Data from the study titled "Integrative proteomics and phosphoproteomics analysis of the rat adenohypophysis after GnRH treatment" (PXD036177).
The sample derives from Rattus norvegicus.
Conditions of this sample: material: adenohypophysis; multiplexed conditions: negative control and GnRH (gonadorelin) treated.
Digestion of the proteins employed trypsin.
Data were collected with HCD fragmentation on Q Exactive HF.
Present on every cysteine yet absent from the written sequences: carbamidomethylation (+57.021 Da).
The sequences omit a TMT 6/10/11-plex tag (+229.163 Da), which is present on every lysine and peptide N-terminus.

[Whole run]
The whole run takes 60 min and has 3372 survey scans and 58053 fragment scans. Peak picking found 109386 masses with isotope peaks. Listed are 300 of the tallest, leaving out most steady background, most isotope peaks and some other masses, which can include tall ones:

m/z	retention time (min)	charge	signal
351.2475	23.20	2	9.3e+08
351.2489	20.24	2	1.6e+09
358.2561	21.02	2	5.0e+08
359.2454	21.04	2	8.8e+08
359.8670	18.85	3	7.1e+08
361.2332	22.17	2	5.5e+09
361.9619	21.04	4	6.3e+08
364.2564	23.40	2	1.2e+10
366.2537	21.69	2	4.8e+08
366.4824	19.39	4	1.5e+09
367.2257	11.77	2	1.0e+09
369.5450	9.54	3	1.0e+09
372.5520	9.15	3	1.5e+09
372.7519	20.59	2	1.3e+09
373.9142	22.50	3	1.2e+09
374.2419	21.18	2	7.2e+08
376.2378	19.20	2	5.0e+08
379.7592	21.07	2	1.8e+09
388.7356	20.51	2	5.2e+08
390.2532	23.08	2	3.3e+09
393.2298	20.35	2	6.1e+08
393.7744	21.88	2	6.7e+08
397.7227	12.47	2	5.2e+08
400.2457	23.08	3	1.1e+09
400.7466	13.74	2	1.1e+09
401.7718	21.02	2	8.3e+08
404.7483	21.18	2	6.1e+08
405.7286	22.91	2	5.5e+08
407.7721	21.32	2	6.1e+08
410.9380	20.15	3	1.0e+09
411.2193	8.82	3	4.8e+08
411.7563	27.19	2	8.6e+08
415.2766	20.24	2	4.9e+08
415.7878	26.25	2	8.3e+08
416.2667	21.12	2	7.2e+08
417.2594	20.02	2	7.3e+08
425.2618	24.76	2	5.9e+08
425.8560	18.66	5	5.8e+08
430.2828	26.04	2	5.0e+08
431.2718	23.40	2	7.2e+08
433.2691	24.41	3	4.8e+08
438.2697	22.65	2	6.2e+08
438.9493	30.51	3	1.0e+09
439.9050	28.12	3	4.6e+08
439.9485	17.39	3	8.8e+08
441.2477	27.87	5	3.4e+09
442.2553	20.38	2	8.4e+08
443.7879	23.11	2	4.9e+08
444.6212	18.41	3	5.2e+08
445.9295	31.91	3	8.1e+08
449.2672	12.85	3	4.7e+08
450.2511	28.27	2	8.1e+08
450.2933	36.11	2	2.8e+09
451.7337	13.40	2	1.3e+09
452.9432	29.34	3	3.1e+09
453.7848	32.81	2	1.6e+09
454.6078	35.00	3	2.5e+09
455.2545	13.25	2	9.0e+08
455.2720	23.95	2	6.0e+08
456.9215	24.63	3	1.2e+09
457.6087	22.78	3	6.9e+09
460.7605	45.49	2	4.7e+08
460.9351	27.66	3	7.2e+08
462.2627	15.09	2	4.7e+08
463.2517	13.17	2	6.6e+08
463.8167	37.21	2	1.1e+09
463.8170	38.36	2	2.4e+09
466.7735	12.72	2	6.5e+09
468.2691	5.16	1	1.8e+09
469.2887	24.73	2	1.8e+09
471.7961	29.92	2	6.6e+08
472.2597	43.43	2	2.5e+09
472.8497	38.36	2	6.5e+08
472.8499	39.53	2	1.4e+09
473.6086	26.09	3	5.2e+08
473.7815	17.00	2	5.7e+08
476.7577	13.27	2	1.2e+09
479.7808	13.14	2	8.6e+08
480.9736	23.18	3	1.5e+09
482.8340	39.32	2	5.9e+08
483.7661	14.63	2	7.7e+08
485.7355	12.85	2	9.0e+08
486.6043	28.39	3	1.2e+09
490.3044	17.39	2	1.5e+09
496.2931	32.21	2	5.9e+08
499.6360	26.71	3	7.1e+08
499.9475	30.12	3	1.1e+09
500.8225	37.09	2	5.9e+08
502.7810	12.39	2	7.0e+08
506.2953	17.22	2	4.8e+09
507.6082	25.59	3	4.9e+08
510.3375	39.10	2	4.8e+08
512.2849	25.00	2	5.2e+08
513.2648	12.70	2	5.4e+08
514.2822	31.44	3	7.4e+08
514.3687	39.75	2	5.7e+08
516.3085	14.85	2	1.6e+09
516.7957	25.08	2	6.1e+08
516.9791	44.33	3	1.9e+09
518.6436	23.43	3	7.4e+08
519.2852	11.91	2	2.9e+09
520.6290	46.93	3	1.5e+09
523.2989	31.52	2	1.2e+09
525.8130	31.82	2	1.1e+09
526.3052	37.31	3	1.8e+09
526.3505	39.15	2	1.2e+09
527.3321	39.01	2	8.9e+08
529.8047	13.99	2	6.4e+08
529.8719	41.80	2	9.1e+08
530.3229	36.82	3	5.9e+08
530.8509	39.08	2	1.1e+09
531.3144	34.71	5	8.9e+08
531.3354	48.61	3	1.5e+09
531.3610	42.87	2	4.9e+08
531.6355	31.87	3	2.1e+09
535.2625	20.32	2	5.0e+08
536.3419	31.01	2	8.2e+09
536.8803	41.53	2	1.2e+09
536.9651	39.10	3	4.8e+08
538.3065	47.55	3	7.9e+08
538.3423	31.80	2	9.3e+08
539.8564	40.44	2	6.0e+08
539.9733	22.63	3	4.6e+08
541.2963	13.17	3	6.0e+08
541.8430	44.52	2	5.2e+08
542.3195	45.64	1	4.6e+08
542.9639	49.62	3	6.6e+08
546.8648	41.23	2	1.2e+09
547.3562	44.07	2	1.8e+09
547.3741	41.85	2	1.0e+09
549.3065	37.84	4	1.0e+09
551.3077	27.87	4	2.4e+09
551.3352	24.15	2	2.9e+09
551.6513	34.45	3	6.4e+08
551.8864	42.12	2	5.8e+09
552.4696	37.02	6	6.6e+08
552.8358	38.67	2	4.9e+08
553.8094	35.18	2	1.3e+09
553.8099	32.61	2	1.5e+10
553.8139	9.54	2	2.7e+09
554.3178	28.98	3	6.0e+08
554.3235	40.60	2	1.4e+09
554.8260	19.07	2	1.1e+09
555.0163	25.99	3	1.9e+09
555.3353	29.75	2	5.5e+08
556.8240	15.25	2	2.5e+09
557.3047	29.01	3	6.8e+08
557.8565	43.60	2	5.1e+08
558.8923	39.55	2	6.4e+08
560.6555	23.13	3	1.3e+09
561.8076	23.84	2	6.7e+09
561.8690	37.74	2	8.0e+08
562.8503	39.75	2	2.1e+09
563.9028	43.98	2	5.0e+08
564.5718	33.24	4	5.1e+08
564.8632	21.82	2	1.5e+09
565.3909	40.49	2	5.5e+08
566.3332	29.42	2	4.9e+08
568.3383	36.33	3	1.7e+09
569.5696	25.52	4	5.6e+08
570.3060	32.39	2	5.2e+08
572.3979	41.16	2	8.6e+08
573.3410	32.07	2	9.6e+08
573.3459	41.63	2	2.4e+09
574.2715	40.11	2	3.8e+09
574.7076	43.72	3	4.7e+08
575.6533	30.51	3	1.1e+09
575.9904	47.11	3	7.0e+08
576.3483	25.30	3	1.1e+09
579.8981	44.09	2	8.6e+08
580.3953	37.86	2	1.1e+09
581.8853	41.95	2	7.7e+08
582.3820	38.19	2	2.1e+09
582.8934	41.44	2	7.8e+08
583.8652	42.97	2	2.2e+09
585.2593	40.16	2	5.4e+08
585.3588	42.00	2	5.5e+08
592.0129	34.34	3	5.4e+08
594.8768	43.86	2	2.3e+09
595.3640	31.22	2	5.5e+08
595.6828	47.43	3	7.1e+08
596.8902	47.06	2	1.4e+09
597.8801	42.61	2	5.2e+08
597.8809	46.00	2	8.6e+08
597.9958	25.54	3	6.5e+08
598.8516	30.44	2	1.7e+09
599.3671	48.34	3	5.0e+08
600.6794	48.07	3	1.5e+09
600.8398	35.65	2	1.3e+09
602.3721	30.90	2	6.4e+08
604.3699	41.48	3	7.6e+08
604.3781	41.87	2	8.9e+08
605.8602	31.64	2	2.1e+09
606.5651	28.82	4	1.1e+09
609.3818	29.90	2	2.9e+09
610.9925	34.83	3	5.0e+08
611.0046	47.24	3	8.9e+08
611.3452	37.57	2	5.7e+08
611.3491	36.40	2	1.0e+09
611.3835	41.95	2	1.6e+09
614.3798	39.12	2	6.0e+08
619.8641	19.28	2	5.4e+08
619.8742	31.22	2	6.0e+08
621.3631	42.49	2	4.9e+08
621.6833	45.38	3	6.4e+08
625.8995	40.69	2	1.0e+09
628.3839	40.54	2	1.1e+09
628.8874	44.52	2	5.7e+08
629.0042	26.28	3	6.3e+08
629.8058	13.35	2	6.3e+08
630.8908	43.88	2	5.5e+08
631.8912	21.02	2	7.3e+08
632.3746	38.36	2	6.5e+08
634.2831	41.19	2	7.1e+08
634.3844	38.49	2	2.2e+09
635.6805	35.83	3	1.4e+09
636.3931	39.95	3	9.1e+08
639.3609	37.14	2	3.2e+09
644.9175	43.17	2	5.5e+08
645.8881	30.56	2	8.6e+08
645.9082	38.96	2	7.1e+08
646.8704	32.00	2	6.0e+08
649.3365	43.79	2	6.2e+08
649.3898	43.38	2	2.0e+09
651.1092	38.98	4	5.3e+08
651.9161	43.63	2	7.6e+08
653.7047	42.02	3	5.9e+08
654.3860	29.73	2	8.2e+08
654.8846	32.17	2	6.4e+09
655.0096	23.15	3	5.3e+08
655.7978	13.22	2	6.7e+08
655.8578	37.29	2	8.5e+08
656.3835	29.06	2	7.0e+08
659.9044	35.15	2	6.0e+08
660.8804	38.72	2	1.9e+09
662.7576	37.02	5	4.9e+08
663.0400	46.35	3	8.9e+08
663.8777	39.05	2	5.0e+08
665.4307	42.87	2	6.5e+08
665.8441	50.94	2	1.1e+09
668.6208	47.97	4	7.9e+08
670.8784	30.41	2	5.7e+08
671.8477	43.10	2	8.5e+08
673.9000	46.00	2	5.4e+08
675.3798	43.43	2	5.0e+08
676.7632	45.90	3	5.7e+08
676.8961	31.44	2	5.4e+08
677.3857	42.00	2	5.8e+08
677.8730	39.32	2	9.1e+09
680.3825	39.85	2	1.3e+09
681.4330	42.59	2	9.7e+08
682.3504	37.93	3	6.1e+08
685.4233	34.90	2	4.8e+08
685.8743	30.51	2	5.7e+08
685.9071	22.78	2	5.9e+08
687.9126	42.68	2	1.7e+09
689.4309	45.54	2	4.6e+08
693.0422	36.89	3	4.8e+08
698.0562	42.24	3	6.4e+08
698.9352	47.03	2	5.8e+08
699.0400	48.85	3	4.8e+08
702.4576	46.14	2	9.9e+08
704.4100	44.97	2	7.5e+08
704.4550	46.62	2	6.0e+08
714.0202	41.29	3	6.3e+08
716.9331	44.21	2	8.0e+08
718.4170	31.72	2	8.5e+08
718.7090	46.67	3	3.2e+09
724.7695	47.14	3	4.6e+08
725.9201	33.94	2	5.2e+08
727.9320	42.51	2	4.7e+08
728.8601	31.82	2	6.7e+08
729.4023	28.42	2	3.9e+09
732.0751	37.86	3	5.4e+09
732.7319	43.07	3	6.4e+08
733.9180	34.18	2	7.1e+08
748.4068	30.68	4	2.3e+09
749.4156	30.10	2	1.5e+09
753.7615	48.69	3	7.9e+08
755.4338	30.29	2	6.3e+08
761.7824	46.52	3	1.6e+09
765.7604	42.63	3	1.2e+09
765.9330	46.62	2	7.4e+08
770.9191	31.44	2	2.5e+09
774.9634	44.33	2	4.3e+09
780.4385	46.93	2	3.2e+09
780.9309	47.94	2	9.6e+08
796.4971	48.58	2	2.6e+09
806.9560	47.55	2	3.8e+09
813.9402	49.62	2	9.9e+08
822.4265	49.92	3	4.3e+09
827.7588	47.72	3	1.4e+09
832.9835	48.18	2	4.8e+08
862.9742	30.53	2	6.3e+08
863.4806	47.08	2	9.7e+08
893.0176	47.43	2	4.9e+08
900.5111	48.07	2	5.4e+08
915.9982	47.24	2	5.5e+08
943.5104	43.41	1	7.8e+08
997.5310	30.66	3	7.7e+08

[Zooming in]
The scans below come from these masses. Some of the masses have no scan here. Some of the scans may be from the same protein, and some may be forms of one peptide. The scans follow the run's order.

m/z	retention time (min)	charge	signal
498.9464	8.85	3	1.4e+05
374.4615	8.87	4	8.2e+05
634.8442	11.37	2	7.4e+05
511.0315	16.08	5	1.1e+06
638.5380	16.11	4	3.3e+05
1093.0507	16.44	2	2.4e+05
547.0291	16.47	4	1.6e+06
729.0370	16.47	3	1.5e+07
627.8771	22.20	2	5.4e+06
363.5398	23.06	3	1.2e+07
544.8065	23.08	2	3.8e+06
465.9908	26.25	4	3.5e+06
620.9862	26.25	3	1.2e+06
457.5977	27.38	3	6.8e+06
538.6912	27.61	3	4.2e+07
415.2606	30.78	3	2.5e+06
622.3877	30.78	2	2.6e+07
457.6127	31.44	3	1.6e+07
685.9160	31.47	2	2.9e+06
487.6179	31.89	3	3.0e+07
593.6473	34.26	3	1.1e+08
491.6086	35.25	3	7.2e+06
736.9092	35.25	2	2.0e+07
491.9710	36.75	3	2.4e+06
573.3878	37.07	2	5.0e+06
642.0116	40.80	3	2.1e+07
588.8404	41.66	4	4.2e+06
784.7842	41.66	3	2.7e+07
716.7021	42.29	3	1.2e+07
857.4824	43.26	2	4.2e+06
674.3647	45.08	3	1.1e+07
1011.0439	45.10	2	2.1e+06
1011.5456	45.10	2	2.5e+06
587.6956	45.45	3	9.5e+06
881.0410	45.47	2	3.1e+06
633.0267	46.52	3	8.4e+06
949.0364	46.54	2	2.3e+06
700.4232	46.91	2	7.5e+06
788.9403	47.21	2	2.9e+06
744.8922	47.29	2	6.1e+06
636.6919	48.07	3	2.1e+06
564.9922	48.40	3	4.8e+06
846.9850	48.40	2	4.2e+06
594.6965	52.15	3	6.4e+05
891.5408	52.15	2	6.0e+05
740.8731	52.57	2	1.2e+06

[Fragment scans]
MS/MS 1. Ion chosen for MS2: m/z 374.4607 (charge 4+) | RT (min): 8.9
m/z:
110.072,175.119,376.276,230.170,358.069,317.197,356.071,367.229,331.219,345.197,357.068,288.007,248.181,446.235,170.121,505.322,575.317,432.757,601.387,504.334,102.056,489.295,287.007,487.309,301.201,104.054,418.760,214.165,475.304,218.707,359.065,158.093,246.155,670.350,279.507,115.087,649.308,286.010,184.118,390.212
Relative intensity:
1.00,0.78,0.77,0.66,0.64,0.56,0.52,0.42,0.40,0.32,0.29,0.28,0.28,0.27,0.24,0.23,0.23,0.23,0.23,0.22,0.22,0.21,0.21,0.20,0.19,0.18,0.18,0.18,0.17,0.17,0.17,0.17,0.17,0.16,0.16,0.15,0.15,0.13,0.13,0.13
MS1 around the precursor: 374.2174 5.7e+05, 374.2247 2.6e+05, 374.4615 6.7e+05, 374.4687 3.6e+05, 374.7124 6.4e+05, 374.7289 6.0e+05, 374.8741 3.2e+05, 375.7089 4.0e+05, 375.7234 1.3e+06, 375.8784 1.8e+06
Marked peaks:
imm(M) 104.054
imm(H) 110.072
b1++ 184.118
whole tag 230.170
y3++ 301.201
b1 367.229
y1 376.276
y2-NH3 487.309
y2 504.334
y3 601.387
b4 670.350
Best match: HMATHSPQK
Conf.: highly likely, 90%

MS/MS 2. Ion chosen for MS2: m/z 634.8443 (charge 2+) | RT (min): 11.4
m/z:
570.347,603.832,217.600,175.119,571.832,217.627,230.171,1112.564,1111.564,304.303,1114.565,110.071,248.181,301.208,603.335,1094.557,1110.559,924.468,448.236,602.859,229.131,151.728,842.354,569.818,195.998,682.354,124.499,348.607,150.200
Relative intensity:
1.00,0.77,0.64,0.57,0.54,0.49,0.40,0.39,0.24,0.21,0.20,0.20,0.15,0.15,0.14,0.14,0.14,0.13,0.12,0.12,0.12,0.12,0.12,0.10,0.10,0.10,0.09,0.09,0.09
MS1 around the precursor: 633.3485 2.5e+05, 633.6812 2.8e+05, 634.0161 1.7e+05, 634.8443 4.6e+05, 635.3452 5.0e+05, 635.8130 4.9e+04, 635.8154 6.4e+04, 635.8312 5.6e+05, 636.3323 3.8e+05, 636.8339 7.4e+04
Marked peaks: no assignments
Best match: no peptide assigned

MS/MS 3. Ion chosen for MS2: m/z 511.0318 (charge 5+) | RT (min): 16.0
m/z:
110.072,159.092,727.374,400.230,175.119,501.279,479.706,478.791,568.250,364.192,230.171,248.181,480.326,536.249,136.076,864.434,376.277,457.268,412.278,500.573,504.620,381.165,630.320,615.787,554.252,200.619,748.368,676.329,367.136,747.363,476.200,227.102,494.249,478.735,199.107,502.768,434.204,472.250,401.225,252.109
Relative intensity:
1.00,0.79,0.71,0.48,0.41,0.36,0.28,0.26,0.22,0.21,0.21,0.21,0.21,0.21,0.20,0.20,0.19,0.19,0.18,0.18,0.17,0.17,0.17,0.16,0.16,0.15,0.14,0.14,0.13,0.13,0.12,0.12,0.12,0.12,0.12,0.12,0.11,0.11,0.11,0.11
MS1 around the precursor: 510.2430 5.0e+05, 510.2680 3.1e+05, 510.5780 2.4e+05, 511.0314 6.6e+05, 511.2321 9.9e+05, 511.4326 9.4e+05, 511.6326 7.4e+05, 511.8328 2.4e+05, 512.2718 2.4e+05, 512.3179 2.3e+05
Marked peaks:
imm(H) 110.072
imm(W) 159.092
y1 175.119
internal TP 199.107
y3++ 200.619
internal PE 227.102
whole tag 230.171
internal NH 252.109
y6++ 364.192
internal DNH 367.136
y3 400.230
y4 501.279
b7++ 568.250
y10++ 615.787
y5 630.320
y6 727.374
y7 864.434
Best match: M[Oxidation]M[Oxidation]SHCNLWDNHHPETPQR
Conf.: highly likely, 90%

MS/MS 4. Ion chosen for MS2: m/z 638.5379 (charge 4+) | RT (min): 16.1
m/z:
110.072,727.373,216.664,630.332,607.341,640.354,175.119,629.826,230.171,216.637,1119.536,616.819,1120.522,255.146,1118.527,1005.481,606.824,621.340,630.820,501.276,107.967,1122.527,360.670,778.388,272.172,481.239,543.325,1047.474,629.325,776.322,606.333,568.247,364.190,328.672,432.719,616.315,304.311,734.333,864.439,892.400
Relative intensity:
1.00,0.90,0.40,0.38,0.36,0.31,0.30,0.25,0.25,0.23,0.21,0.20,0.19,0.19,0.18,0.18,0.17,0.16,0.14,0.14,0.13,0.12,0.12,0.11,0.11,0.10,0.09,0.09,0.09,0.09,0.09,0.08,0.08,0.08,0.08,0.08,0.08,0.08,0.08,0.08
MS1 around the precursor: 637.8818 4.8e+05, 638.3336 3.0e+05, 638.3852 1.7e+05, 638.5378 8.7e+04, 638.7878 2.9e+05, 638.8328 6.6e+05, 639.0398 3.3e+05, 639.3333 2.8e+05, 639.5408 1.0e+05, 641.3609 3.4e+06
Same neutral mass as scan 3, in a different charge state and at about the same time. The peaks in common include scan 3's b7++, y1, y4, y6, y6++ and y7.
Marked peaks:
imm(H) 110.072
y1 175.119
whole tag 230.171
y6++ 364.190
y7++ 432.719
y4 501.276
b7++ 568.247
y6 727.373
y7 864.439
Best match: M[Oxidation]M[Oxidation]SHCNLWDNHHPETPQR
Conf.: highly likely, 85%

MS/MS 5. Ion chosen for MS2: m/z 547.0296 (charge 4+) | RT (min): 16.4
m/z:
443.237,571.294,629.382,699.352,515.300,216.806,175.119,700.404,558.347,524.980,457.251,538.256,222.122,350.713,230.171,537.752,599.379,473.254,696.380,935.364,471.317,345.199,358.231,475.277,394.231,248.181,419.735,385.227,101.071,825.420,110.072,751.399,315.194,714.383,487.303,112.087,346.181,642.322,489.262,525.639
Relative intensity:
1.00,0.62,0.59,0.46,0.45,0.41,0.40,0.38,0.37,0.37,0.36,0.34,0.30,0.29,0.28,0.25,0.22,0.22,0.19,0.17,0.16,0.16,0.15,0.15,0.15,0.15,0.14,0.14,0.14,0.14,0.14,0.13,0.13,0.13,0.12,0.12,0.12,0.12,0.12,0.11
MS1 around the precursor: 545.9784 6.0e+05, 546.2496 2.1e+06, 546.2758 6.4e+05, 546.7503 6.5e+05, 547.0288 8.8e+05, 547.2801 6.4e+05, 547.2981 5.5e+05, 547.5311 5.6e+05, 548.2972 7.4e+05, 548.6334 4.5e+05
Marked peaks:
imm(R-NH3) 112.087
y1 175.119
y5++ 222.122
whole tag 230.171
y4 346.181
y5 443.237
b3 487.303
b4 558.347
y7 571.294
b5 629.382
y8 642.322
y9 699.352
Best match: GTVAAASSGAAGGGGGGAGAGAPGGGR
Conf.: highly likely, 90%

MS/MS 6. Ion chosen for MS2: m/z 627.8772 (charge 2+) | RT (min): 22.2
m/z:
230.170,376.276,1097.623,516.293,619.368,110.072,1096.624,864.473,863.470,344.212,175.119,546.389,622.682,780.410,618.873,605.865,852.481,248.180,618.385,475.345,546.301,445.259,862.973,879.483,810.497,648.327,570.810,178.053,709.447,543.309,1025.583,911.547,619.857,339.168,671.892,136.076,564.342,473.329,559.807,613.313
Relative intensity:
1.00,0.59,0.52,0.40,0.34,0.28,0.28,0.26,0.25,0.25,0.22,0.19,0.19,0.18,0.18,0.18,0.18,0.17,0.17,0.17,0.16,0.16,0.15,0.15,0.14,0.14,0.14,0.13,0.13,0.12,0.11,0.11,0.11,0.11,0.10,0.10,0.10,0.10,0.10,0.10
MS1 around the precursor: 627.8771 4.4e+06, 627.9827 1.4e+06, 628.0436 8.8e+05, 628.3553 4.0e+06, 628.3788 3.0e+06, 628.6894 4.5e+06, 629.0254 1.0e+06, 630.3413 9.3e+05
Marked peaks:
imm(Y) 136.076
whole tag 230.170
b1 344.212
y1 376.276
b2 445.259
y2 475.345
b3 546.301
y3 546.389
precursor-H2O++ 618.873
precursor-NH3++ 619.368
y4 709.447
b5 780.410
y5 810.497
b6 879.483
y6 911.547
Best match: NTTYAVK
Conf.: almost certain, 99%

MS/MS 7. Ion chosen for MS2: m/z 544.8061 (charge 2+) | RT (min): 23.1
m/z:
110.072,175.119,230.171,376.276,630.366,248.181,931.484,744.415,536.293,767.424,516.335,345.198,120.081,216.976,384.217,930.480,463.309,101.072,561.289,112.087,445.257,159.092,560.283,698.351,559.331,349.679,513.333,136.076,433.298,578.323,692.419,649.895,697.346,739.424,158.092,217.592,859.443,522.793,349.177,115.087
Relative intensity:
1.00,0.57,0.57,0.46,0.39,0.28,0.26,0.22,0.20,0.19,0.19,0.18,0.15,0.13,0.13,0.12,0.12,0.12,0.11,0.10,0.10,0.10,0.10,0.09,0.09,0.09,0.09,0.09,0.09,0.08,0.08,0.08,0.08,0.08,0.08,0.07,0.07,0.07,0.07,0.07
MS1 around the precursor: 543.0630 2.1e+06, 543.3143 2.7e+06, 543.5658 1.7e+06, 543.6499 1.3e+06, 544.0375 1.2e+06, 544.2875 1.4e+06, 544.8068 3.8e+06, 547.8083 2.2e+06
Marked peaks:
imm(H) 110.072
imm(R-NH3) 112.087
imm(F) 120.081
y1-NH3 158.092
y1 175.119
whole tag 230.171
b1 345.198
b5++ 384.217
precursor-NH3++ 536.293
b3 559.331
b4 630.366
y6 744.415
b5 767.424
Best match: DLTAHFR
Conf.: almost certain, 99%

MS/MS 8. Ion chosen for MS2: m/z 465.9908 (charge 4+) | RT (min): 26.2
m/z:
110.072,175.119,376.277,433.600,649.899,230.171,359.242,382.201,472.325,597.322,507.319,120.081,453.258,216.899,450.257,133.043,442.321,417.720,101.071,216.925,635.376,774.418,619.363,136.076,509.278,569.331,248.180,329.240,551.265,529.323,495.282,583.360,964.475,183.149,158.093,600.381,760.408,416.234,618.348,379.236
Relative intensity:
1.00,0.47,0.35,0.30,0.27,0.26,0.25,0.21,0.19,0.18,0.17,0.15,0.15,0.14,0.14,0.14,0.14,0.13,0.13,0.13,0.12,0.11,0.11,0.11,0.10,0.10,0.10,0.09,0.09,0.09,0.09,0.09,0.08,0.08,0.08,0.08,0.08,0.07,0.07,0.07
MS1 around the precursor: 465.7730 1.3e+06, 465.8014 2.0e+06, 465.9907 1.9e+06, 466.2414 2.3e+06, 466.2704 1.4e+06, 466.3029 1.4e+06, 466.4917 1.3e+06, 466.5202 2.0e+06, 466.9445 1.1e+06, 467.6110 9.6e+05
Marked peaks:
imm(Q) 101.071
imm(H) 110.072
imm(F) 120.081
imm(C(cam)) 133.043
imm(Y) 136.076
y1-NH3 158.093
y1 175.119
whole tag 230.171
y3 359.242
b2 450.257
y4 472.325
b7++ 551.265
a3 569.331
y5-NH3 583.360
b3 597.322
y5 600.381
y6 760.408
b6 964.475
Best match: YGFHTEHCQLALR
Conf.: almost certain, 99%

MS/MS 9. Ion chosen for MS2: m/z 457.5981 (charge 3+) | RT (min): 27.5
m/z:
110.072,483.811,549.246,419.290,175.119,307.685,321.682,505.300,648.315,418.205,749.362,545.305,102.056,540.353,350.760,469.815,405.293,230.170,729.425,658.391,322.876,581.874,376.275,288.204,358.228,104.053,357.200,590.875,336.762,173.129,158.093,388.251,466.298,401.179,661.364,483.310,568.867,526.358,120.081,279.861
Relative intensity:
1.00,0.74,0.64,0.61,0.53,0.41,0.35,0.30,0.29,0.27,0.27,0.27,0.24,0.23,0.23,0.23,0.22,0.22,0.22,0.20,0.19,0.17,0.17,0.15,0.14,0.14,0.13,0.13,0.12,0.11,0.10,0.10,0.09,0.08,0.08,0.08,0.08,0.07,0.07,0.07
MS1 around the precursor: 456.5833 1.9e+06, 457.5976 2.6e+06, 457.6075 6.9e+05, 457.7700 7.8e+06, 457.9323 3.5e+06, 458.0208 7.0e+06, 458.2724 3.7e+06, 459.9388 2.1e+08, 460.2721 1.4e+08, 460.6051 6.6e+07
Marked peaks:
imm(E) 102.056
imm(H) 110.072
imm(F) 120.081
y1-NH3 158.093
y1 175.119
whole tag 230.170
b3++ 321.682
b4++ 357.200
b1 358.228
b2 505.300
y4 545.305
y5 658.391
y6 729.425
Best match: QFHAILQER
Conf.: almost certain, 99%
Likely co-fragmented peptide: KLHELTVMQDR/4 at m/z 457.77, with y3 418.205, y4 549.246, y5 648.315, y6 749.362

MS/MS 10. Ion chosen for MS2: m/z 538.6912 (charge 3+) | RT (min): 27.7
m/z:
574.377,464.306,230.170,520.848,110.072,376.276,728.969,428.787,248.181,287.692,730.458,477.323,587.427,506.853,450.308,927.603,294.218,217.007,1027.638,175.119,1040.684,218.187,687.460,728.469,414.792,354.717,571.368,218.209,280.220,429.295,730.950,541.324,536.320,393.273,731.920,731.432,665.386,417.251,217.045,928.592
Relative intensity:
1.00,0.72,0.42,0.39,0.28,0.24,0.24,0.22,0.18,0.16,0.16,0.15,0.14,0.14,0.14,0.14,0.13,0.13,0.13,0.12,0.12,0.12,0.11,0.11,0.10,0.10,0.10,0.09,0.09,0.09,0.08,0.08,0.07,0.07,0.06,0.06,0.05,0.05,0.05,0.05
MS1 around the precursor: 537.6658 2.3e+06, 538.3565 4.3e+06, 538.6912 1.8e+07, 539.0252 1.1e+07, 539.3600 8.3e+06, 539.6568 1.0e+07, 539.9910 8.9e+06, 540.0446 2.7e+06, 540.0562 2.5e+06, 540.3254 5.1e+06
Marked peaks:
whole tag 230.170
y3++ 287.692
b1++ 294.218
y1 376.276
b3++ 393.273
b4++ 428.787
b5++ 464.306
y2 477.323
b6++ 520.848
y3 574.377
b1 587.427
y4 687.460
b5 927.603
y8 1027.638
b6 1040.684
Best match: KPTAALPTK
Conf.: almost certain, 99%

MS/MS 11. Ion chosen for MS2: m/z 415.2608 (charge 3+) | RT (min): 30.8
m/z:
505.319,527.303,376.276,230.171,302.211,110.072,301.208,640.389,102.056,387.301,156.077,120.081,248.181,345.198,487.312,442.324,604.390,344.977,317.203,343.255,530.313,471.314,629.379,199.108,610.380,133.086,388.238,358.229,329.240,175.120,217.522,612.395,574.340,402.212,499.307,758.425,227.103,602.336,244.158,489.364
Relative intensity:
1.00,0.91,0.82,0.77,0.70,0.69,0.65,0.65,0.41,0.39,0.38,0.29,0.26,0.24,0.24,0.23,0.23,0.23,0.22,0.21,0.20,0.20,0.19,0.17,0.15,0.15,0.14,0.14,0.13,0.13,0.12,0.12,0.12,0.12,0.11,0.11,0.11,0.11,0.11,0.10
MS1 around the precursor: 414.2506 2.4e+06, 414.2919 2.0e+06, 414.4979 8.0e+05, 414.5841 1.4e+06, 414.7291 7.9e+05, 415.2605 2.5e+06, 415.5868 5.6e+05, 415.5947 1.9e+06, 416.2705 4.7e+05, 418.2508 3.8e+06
Marked peaks:
imm(E) 102.056
whole tag 230.171
y2-H2O++ 244.158
b1 301.208
y1 376.276
y2-H2O 487.312
a3 499.307
y2 505.319
b3 527.303
y3 604.390
a4 612.395
b4 640.389
Best match: APELVEK
Conf.: almost certain, 99%

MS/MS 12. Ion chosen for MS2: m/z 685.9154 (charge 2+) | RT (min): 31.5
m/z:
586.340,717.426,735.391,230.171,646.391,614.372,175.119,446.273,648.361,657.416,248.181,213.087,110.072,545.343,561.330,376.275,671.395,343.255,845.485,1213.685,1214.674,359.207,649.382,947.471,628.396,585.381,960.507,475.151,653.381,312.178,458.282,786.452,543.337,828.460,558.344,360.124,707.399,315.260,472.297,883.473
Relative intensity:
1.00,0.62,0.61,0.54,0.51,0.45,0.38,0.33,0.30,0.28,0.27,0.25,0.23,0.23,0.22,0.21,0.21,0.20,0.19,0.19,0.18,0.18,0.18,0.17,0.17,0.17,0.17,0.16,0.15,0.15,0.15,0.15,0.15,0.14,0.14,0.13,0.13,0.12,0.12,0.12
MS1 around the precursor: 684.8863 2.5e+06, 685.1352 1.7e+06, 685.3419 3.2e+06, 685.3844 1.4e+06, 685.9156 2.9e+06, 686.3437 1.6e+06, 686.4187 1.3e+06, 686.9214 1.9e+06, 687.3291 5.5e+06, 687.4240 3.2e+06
Marked peaks:
imm(H) 110.072
whole tag 230.171
b1 359.207
y1 376.275
b2 472.297
b3 585.381
y3 649.382
y4 786.452
Best match: EILHCLK
Conf.: highly likely, 90%

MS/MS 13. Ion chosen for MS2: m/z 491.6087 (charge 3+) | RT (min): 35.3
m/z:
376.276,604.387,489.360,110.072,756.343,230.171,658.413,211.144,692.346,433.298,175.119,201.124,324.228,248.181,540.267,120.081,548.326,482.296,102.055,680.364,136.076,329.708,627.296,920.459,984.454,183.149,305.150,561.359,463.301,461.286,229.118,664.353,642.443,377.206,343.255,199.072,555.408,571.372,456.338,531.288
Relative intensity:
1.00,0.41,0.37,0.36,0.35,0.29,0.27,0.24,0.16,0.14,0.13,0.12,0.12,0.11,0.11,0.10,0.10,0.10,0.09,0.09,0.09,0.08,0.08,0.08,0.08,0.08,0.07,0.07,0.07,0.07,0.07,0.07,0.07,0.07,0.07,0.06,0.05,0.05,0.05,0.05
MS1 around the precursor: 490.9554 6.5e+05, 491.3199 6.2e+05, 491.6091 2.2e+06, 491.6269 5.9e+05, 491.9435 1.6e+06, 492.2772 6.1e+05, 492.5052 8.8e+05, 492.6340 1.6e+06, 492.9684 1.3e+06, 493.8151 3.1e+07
Marked peaks:
imm(E) 102.055
imm(Y) 136.076
internal ID-CO 201.124
internal ID 229.118
whole tag 230.171
y1 376.276
b1 377.206
y2 489.360
b2 540.267
y3 604.387
b3 627.296
b4-CH4SO 692.346
b4 756.343
b6-CH4SO 920.459
b6 984.454
Best match: M[Oxidation]YSEIDIK
Conf.: almost certain, 99%

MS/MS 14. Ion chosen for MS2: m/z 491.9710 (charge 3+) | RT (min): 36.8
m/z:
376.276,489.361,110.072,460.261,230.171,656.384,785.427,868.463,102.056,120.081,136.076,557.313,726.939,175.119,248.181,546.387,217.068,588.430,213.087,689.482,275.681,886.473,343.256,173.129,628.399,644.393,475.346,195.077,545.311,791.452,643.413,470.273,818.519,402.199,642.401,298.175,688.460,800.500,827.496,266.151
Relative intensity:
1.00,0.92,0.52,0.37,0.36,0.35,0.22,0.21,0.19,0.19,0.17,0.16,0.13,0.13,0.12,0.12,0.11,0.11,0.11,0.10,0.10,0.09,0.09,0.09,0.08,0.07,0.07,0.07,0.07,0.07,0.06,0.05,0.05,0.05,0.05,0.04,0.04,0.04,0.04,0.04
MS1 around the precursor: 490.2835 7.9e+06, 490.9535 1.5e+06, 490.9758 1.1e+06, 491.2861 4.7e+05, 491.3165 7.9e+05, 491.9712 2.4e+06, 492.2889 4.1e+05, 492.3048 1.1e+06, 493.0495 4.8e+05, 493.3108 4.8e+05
Marked peaks:
imm(E) 102.056
whole tag 230.171
y1 376.276
b2 460.261
y2 489.361
b3 557.313
y3 588.430
b4 656.384
y4 689.482
b5 785.427
y5 818.519
b6-H2O 868.463
b6 886.473
Best match: TEPVETVLK
Conf.: almost certain, 99%

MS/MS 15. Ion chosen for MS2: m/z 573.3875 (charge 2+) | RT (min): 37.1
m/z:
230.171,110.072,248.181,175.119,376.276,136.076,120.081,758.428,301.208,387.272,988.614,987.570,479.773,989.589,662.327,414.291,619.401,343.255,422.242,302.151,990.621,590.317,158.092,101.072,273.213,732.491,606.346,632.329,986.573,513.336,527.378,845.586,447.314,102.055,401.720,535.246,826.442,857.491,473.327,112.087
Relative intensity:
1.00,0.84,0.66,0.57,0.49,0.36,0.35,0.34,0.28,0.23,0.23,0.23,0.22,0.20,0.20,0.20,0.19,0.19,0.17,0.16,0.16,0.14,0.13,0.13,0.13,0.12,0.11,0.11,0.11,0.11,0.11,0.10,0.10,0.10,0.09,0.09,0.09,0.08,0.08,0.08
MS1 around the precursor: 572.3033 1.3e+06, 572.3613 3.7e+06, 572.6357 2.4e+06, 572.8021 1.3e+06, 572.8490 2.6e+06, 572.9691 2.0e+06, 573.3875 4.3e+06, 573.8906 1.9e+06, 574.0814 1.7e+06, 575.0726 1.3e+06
Marked peaks:
whole tag 230.171
a1 273.213
b1 301.208
y1 376.276
b2 414.291
b3 527.378
y4 619.401
y5 732.491
Best match: ALLGSVK
Conf.: highly likely, 95%

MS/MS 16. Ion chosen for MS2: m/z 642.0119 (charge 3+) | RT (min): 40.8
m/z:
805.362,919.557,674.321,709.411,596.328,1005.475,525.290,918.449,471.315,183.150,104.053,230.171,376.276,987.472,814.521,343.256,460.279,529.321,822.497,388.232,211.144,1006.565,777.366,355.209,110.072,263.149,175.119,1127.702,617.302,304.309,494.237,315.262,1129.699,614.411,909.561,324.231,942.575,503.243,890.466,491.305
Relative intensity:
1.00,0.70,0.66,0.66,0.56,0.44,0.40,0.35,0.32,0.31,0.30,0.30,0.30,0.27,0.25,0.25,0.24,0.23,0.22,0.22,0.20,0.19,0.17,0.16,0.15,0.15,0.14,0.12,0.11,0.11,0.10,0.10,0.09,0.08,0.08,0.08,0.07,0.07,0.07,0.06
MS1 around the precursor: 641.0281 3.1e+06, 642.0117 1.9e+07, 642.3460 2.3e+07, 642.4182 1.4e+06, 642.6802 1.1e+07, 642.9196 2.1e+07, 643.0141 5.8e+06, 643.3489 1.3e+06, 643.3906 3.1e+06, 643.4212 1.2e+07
Marked peaks:
imm(M) 104.053
imm(H) 110.072
y1 175.119
internal PI-CO 183.150
internal PI 211.144
whole tag 230.171
y5++ 263.149
internal PIL 324.231
y7++ 355.209
y4 388.232
y9++ 460.279
y5 525.290
y6 596.328
b3 617.302
b4 674.321
y7 709.411
a5 777.366
b5 805.362
y8 822.497
b6 918.449
y9 919.557
b7-H2O 987.472
b7 1005.475
Best match: EEEGMLSPILAHGGVR
Conf.: almost certain, 99%

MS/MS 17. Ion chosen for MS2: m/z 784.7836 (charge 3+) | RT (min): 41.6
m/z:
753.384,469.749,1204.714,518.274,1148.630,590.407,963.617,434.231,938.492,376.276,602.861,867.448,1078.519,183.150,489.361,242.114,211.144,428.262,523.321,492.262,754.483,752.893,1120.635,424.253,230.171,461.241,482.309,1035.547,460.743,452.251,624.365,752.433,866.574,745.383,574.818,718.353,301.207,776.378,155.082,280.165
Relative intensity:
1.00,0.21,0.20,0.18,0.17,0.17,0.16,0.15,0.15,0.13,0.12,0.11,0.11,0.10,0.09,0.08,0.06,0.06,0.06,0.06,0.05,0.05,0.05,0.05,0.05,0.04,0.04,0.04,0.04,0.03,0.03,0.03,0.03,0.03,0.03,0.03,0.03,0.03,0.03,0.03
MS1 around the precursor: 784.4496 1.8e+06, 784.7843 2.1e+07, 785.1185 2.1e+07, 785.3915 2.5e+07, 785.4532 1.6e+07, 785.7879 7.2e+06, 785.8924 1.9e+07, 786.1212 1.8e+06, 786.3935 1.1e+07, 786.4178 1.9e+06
Marked peaks:
internal PG 155.082
internal PI-CO 183.150
internal PI 211.144
whole tag 230.171
internal PGS 242.114
y1 376.276
b2 424.253
b6++ 434.231
internal PIPGS 452.251
b7-H2O++ 460.743
b7-NH3++ 461.241
b7++ 469.749
y6++ 482.309
y2 489.361
b8++ 518.274
b3 523.321
b9++ 574.818
y3 590.407
y9++ 602.861
b4 624.365
b5 752.433
b6 867.448
b7 938.492
y6 963.617
b8 1035.547
a9 1120.635
b9 1148.630
y9 1204.714
Best match: GHVTQDAPIPGSPLYTIK
Conf.: almost certain, 99%

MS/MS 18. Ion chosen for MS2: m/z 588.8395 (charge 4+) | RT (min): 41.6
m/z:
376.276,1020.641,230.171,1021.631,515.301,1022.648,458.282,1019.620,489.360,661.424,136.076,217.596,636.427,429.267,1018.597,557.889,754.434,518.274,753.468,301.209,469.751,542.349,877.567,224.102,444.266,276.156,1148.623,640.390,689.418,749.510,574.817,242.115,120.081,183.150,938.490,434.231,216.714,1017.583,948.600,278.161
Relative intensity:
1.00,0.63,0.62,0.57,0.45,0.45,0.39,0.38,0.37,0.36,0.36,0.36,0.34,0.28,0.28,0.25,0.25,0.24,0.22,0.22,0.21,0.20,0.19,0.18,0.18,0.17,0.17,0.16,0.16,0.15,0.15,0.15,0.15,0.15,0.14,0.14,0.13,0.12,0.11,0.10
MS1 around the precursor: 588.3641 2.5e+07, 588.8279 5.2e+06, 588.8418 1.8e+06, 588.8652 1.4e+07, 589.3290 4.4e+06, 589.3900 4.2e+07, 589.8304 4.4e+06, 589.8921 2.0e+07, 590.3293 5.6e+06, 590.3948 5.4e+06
Same neutral mass as scan 17, at another charge and at about the same time. Shared peaks include that scan's b6++, b7, b7++, b8++, b9, b9++, y1 and y2.
Marked peaks:
imm(Y) 136.076
internal PGS-H2O 224.102
whole tag 230.171
internal PGS 242.115
y1 376.276
b6++ 434.231
b7++ 469.751
y2 489.360
b8++ 518.274
b9++ 574.817
y4 753.468
b7 938.490
b9 1148.623
Best match: GHVTQDAPIPGSPLYTIK
Conf.: highly likely, 90%

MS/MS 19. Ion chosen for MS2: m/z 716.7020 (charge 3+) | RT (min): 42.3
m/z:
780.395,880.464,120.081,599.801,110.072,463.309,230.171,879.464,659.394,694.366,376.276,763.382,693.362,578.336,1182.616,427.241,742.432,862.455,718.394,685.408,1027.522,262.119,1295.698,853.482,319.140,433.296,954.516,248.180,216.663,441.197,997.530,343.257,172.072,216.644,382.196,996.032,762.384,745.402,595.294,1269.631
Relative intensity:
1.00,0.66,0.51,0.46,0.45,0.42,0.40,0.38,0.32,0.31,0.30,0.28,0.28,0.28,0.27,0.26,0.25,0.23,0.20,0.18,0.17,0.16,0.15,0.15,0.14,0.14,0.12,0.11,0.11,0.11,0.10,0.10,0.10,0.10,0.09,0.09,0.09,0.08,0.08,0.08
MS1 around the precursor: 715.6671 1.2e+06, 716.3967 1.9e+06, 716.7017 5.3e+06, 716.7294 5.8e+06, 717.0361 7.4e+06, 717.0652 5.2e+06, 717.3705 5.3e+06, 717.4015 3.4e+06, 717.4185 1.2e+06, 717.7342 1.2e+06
Marked peaks:
imm(F) 120.081
internal NG 172.072
whole tag 230.171
internal FN 262.119
internal FNG 319.140
y1 376.276
y2 463.309
y3 578.336
b3 595.294
y4 693.362
b4 694.366
y5-H2O 762.384
b5-H2O 763.382
y5 780.395
b6-H2O 862.455
y6 879.464
b6 880.464
b7 1027.522
b10 1269.631
Best match: YDSVSVFNGAVSDDSK
Conf.: almost certain, 99%

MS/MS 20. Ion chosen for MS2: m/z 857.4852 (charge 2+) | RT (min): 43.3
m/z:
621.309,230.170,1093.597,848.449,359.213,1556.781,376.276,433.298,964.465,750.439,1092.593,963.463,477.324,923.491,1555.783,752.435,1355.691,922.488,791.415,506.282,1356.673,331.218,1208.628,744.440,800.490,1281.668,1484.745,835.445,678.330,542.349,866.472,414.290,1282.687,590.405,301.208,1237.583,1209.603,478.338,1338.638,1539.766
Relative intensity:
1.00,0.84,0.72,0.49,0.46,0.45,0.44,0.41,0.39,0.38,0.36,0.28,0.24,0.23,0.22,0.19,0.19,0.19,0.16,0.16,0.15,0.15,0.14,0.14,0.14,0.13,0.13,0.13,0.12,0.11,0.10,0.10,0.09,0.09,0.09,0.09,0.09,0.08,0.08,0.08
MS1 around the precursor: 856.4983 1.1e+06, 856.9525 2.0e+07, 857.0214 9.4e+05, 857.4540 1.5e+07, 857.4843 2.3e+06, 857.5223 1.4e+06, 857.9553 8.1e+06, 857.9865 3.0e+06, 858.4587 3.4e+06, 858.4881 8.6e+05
Marked peaks:
whole tag 230.170
b1 301.208
y1 376.276
b2 414.290
y2 433.298
b3 542.349
b8-NH3 1092.593
b10 1281.668
Best match: ALQYGTVFGN[Deamidated]GK
Conf.: about even, 50%

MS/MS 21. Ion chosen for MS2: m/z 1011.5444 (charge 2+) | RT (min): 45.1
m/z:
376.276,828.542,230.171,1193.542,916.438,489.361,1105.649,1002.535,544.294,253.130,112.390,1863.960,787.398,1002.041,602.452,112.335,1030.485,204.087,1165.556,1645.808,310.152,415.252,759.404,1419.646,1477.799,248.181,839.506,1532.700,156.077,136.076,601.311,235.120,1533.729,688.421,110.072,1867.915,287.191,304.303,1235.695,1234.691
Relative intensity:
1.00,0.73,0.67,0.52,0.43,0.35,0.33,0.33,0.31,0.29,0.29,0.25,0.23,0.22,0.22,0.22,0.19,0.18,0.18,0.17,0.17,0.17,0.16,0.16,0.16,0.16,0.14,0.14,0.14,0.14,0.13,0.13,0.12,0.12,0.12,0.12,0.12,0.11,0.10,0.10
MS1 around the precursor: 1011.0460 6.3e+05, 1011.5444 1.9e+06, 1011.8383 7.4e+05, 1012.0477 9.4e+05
Marked peaks:
imm(Y) 136.076
whole tag 230.171
b1 287.191
y1 376.276
b2 415.252
y2 489.361
b3 544.294
b4 601.311
y3 602.452
a5 759.404
b5 787.398
y5 828.542
b6 916.438
precursor-H2O++ 1002.041
precursor-NH3++ 1002.535
b8 1030.485
y8 1105.649
a9 1165.556
b9 1193.542
y9 1234.691
y9 13C 1235.695
b11 1419.646
y11 1477.799
b13 1645.808
Best match: GQEGWEGGYPEIIK via the M+1 peak
Conf.: almost certain, 99%

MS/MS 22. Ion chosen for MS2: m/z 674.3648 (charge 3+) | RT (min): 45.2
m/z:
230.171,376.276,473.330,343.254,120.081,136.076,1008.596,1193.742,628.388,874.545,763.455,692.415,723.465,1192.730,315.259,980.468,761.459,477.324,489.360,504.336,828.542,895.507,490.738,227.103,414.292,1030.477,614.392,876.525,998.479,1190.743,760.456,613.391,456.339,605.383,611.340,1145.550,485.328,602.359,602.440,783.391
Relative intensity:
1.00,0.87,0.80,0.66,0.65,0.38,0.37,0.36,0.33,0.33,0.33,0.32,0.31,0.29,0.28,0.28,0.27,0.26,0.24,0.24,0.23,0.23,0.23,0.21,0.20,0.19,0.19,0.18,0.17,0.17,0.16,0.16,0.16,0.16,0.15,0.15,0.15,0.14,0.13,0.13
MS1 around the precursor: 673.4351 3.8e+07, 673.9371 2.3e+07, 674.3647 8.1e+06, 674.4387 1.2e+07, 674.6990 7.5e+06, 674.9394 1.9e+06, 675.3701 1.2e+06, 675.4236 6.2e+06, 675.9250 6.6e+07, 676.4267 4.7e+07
Marked peaks:
imm(Y) 136.076
whole tag 230.171
y1 376.276
y2 489.360
y3 602.440
y5 828.542
b8 1030.477
Best match: GQEGWEGGYPEIIK
Conf.: highly likely, 90%

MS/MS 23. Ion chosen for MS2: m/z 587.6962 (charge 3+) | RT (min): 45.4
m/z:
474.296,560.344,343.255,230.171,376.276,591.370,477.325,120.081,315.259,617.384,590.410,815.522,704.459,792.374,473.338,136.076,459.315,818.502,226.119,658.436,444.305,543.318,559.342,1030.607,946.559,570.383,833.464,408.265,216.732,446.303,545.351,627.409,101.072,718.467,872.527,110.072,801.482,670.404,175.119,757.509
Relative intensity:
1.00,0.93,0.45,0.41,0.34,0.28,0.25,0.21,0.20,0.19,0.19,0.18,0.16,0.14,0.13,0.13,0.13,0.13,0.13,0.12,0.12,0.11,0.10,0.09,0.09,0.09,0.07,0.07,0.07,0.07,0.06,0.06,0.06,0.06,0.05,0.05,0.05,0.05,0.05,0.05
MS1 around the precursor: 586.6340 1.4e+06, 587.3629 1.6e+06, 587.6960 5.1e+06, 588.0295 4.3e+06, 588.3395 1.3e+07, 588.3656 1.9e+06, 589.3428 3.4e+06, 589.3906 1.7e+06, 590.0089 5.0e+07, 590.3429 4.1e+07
Marked peaks:
imm(Q) 101.072
imm(F) 120.081
whole tag 230.171
y1 376.276
y5++ 408.265
b2 444.305
y2-H2O 459.315
y2 477.325
y3 590.410
b3 591.370
b4 704.459
y4 718.467
b5-NH3 801.482
y5 815.522
b5 818.502
b6 946.559
Best match: TIFINQPQLTK
Conf.: highly likely, 95%

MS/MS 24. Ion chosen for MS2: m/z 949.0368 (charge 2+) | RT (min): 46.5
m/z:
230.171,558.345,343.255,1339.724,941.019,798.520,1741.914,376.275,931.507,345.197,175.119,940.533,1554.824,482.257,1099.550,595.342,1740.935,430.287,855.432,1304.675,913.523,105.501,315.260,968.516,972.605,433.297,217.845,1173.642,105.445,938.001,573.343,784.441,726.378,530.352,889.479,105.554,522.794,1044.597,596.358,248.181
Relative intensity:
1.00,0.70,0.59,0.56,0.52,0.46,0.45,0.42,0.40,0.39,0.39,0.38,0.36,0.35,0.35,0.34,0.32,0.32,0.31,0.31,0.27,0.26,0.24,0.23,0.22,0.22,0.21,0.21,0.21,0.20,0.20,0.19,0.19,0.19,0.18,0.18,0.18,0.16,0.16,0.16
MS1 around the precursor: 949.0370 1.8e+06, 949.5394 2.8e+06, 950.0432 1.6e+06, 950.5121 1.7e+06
Marked peaks:
y1 175.119
whole tag 230.171
a1 315.260
b1 343.255
b2 430.287
a3 530.352
b3 558.345
y7 798.520
b8 1099.550
y12 1339.724
y14 1554.824
Best match: LSQPAEEDLIVGLQR
Conf.: highly likely, 90%
Likely co-fragmented peptide: DHIMEIFSTYGK/2 at m/z 950.01, with y1 376.275, y2 433.297, b2 482.257, b3 595.342, y3 596.358, b4 726.378, y5 784.441, y6 931.507, y7 1044.597, y8 1173.642, y9 1304.675

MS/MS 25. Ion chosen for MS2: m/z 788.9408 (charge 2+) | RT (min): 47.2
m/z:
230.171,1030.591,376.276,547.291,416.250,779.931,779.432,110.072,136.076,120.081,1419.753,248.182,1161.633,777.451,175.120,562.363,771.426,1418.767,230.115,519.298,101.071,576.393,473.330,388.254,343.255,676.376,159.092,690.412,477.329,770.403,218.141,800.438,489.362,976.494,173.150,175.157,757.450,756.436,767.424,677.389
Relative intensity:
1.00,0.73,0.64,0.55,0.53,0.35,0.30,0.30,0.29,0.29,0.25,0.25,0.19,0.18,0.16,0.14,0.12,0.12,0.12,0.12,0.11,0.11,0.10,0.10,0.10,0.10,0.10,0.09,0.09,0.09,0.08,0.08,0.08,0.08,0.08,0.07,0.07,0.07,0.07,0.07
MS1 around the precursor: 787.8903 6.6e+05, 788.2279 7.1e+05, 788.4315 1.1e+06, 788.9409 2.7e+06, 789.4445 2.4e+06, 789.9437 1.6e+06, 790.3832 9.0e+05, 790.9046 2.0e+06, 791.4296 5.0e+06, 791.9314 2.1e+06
Marked peaks:
imm(Q) 101.071
imm(W) 159.092
whole tag 230.171
y1 376.276
a1 388.254
b1 416.250
a2 519.298
b2 547.291
y2 562.363
y3 690.412
y4 777.451
precursor-H2O++ 779.931
b5 800.438
y7 1030.591
y8 1161.633
Best match: WMPGVSQWK
Conf.: almost certain, 99%

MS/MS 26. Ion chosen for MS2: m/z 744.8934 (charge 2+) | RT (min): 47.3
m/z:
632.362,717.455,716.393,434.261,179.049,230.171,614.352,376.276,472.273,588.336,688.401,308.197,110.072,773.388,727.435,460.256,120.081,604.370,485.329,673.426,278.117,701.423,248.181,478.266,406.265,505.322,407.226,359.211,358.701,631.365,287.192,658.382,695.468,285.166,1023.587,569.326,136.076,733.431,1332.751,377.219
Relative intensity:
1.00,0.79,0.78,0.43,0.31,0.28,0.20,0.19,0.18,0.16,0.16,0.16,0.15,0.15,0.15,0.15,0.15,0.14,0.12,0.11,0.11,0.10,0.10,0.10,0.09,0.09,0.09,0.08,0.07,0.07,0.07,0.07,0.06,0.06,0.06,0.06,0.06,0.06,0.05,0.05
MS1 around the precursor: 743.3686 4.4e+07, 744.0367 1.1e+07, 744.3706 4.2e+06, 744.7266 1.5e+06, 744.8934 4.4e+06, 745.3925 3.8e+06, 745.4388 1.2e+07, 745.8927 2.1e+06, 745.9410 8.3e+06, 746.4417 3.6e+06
Marked peaks:
imm(F) 120.081
y1 179.049
whole tag 230.171
y2 278.117
internal PPL 308.197
b2 472.273
b3 569.326
a4 688.401
b4 716.393
y7 773.388
b7 1023.587
Best match: QNPFPPLSTVC
Conf.: almost certain, 99%

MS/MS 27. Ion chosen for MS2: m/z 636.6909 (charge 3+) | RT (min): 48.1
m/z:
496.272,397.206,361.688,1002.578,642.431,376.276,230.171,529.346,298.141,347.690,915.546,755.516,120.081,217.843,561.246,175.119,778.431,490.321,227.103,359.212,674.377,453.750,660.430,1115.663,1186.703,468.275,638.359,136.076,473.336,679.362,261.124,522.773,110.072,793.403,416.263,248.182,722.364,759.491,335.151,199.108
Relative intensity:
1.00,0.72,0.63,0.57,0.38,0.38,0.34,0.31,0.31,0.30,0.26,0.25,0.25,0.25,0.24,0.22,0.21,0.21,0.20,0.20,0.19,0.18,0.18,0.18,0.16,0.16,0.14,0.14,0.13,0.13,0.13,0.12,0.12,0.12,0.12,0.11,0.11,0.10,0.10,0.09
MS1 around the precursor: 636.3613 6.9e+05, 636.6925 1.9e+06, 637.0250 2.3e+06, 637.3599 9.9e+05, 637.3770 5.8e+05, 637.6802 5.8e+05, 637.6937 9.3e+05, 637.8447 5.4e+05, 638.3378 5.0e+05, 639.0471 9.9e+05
Marked peaks:
imm(H) 110.072
y1 175.119
internal PE-CO 199.108
internal PE 227.103
whole tag 230.171
internal PEA 298.141
b1 359.212
b4++ 361.688
b5++ 397.206
y3 416.263
b6++ 453.750
a2 468.275
b2 496.272
y4 529.346
y5 642.431
b4 722.364
y6 755.516
b5 793.403
y7 915.546
y8 1002.578
y9 1115.663
y10 1186.703
Best match: EHPEALSCLLLQLR
Conf.: almost certain, 99%
Likely co-fragmented peptide: SFNTVPYIVGINK/3 at m/z 637.38, with y1 376.276, y2 490.321, y4 660.430, b4 679.362, y5 759.491, b5 778.431

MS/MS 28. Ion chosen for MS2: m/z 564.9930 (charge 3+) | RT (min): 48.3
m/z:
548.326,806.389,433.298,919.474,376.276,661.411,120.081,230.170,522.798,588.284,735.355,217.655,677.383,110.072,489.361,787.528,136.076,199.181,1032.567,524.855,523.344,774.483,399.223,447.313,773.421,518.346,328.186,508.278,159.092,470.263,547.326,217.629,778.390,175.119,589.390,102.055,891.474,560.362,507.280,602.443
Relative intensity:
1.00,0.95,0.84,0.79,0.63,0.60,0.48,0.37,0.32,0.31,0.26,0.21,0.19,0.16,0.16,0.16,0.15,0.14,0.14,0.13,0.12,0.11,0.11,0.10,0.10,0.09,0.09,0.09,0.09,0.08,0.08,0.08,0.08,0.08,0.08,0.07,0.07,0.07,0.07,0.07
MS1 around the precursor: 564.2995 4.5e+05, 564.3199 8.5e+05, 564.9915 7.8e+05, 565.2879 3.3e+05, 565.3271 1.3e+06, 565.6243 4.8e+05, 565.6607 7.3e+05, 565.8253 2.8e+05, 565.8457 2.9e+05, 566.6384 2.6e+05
Marked peaks:
imm(E) 102.055
imm(F) 120.081
whole tag 230.170
y1 376.276
internal IIDG 399.223
y2 433.298
y3 548.326
b3 588.284
y4 661.411
b4 735.355
a5 778.390
b5 806.389
a6 891.474
b6 919.474
b7 1032.567
Best match: ENDFALIIDGK
Conf.: almost certain, 99%

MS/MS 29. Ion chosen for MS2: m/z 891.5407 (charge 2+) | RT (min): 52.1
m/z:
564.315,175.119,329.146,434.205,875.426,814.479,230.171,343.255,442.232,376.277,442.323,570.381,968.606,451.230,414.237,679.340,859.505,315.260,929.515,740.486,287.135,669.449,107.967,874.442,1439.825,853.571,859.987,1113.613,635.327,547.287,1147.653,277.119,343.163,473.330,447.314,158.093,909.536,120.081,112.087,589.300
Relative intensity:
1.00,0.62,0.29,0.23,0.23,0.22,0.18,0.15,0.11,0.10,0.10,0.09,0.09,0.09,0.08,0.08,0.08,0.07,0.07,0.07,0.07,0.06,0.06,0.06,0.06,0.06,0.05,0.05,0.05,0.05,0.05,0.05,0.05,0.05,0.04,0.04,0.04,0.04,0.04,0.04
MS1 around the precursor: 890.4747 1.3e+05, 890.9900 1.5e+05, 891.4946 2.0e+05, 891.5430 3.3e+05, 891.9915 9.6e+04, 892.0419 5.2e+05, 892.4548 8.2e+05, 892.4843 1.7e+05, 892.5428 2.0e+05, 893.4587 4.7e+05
Marked peaks:
imm(R-NH3) 112.087
y1-NH3 158.093
y1 175.119
whole tag 230.171
a1 315.260
b1 343.255
b2 442.323
b3 570.381
b4 669.449
b5 740.486
y7 814.479
b6 853.571
b7 968.606
y13 1439.825
Best match: IVQVALN[Deamidated]GLENILR
Conf.: almost certain, 99%

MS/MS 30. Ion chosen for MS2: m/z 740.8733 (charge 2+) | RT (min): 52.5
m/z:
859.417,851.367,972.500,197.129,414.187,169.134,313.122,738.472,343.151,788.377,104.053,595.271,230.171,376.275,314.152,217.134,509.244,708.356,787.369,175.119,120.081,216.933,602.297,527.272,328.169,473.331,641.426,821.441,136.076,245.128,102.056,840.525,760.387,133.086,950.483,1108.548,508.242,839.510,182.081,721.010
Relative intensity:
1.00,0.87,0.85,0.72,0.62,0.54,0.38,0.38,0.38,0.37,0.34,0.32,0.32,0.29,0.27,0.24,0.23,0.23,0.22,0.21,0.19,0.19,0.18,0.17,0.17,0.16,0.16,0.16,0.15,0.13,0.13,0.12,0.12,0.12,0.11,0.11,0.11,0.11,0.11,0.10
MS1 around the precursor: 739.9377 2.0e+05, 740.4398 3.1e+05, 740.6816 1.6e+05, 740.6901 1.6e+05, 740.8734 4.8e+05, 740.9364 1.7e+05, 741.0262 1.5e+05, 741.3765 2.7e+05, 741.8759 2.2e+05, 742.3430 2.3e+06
Marked peaks:
imm(E) 102.056
imm(M) 104.053
imm(Y) 136.076
y1 182.081
whole tag 230.171
y2 313.122
internal PVM 328.169
y4 509.244
b3 602.297
a4 760.387
b4 788.377
b5 859.417
b6 972.500
Best match: EENWALPVMY
Conf.: almost certain, 99%

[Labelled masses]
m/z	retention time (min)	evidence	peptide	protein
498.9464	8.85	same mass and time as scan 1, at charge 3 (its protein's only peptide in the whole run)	HMATHSPQK	Plagl1 (rests on one peptide)
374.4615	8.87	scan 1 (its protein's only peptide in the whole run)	HMATHSPQK	Plagl1 (rests on one peptide)
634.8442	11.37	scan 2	unknown	-
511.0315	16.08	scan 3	M[Oxidation]M[Oxidation]SHCNLWDNHHPETPQR	Hdac6
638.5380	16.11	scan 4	M[Oxidation]M[Oxidation]SHCNLWDNHHPETPQR	Hdac6
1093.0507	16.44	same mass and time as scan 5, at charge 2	GTVAAASSGAAGGGGGGAGAGAPGGGR	Ints3
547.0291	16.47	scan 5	GTVAAASSGAAGGGGGGAGAGAPGGGR	Ints3
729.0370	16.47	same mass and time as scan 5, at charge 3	GTVAAASSGAAGGGGGGAGAGAPGGGR	Ints3
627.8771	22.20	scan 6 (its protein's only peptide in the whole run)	NTTYAVK	Irak1 (rests on one peptide)
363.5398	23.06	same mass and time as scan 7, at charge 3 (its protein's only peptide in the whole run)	DLTAHFR	Casp7 (rests on one peptide)
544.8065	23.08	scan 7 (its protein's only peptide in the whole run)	DLTAHFR	Casp7 (rests on one peptide)
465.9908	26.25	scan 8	YGFHTEHCQLALR	Dhx57
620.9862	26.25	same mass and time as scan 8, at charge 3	YGFHTEHCQLALR	Dhx57
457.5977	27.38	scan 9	QFHAILQER	Dhx57
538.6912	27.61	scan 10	KPTAALPTK	Hdac6
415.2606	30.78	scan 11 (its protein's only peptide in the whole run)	APELVEK	Gprin3 (rests on one peptide)
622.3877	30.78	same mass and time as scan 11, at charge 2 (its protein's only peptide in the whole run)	APELVEK	Gprin3 (rests on one peptide)
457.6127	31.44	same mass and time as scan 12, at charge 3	EILHCLK	Nsun2
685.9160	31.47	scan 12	EILHCLK	Nsun2
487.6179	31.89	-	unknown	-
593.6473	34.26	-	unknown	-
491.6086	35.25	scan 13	M[Oxidation]YSEIDIK	Eftud2
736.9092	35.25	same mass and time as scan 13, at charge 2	M[Oxidation]YSEIDIK	Eftud2
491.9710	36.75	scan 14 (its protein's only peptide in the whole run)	TEPVETVLK	Ptgr3 (rests on one peptide)
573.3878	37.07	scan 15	ALLGSVK	Eftud2
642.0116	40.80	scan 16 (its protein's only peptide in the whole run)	EEEGMLSPILAHGGVR	Ap1m1 (rests on one peptide)
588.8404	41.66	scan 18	GHVTQDAPIPGSPLYTIK	Eftud2
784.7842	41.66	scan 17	GHVTQDAPIPGSPLYTIK	Eftud2
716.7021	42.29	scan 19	YDSVSVFNGAVSDDSK	Pcolce
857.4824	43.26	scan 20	ALQYGTVFGN[Deamidated]GK (only a guess)	Atp8a1, if the peptide is right
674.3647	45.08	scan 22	GQEGWEGGYPEIIK	Nsun2
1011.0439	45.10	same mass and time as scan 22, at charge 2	GQEGWEGGYPEIIK	Nsun2
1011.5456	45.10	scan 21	GQEGWEGGYPEIIK via the M+1 peak	Nsun2
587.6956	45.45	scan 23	TIFINQPQLTK	Atp8a1
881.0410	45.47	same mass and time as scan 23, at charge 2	TIFINQPQLTK	Atp8a1
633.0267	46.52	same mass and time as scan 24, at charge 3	LSQPAEEDLIVGLQR	a variant or close relative of Hdac6
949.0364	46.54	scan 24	LSQPAEEDLIVGLQR	a variant or close relative of Hdac6
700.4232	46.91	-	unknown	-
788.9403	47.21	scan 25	WMPGVSQWK	Nsun2
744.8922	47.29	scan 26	QNPFPPLSTVC	Pcid2
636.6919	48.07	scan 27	EHPEALSCLLLQLR	Ints3
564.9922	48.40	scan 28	ENDFALIIDGK	Atp8a1
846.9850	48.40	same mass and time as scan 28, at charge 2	ENDFALIIDGK	Atp8a1
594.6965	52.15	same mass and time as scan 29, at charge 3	IVQVALN[Deamidated]GLENILR	Kpna6 (or a close relative)
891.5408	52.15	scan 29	IVQVALN[Deamidated]GLENILR	Kpna6 (or a close relative)
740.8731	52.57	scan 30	EENWALPVMY	a variant or close relative of Pcid2

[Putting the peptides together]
- Scans 3, 4, 10 and 24: 3 peptides of Protein deacetylase HDAC6 (Hdac6, A0A8I6GM68) or of its close relatives.
- Scans 5 and 27: 2 peptides of Integrator complex subunit 3 (Ints3, D3ZUT9). These scans cover residues 8-34 and 859-872 of its 1066 residues.
- Scans 8 and 9: 2 peptides of RNA helicase (Dhx57, A0A0G2JZH9). These scans cover residues 290-302 and 632-640 of its 1486 residues.
- Scans 12, 21, 22 and 25: 3 peptides of tRNA (cytosine(34)-C(5))-methyltransferase (Nsun2, D4A3S8). These scans cover residues 55-68, 114-120 and 382-390 of its 782 residues.
- Scans 13, 15, 17 and 18: 3 peptides of 116 kDa U5 small nuclear ribonucleoprotein component (Eftud2, F1LM66). These scans cover residues 644-651, 754-760 and 852-869 of its 969 residues.
- Scans 23 and 28: 2 peptides of Phospholipid-transporting ATPase (Atp8a1, A6JDA0). These scans cover residues 38-48 and 722-732 of its 1088 residues. Scan 20 may belong here too.
- Scans 26 and 30: 2 peptides of PCI domain-containing protein 2 (Pcid2, A0A8I5ZTF8) or of its close relatives.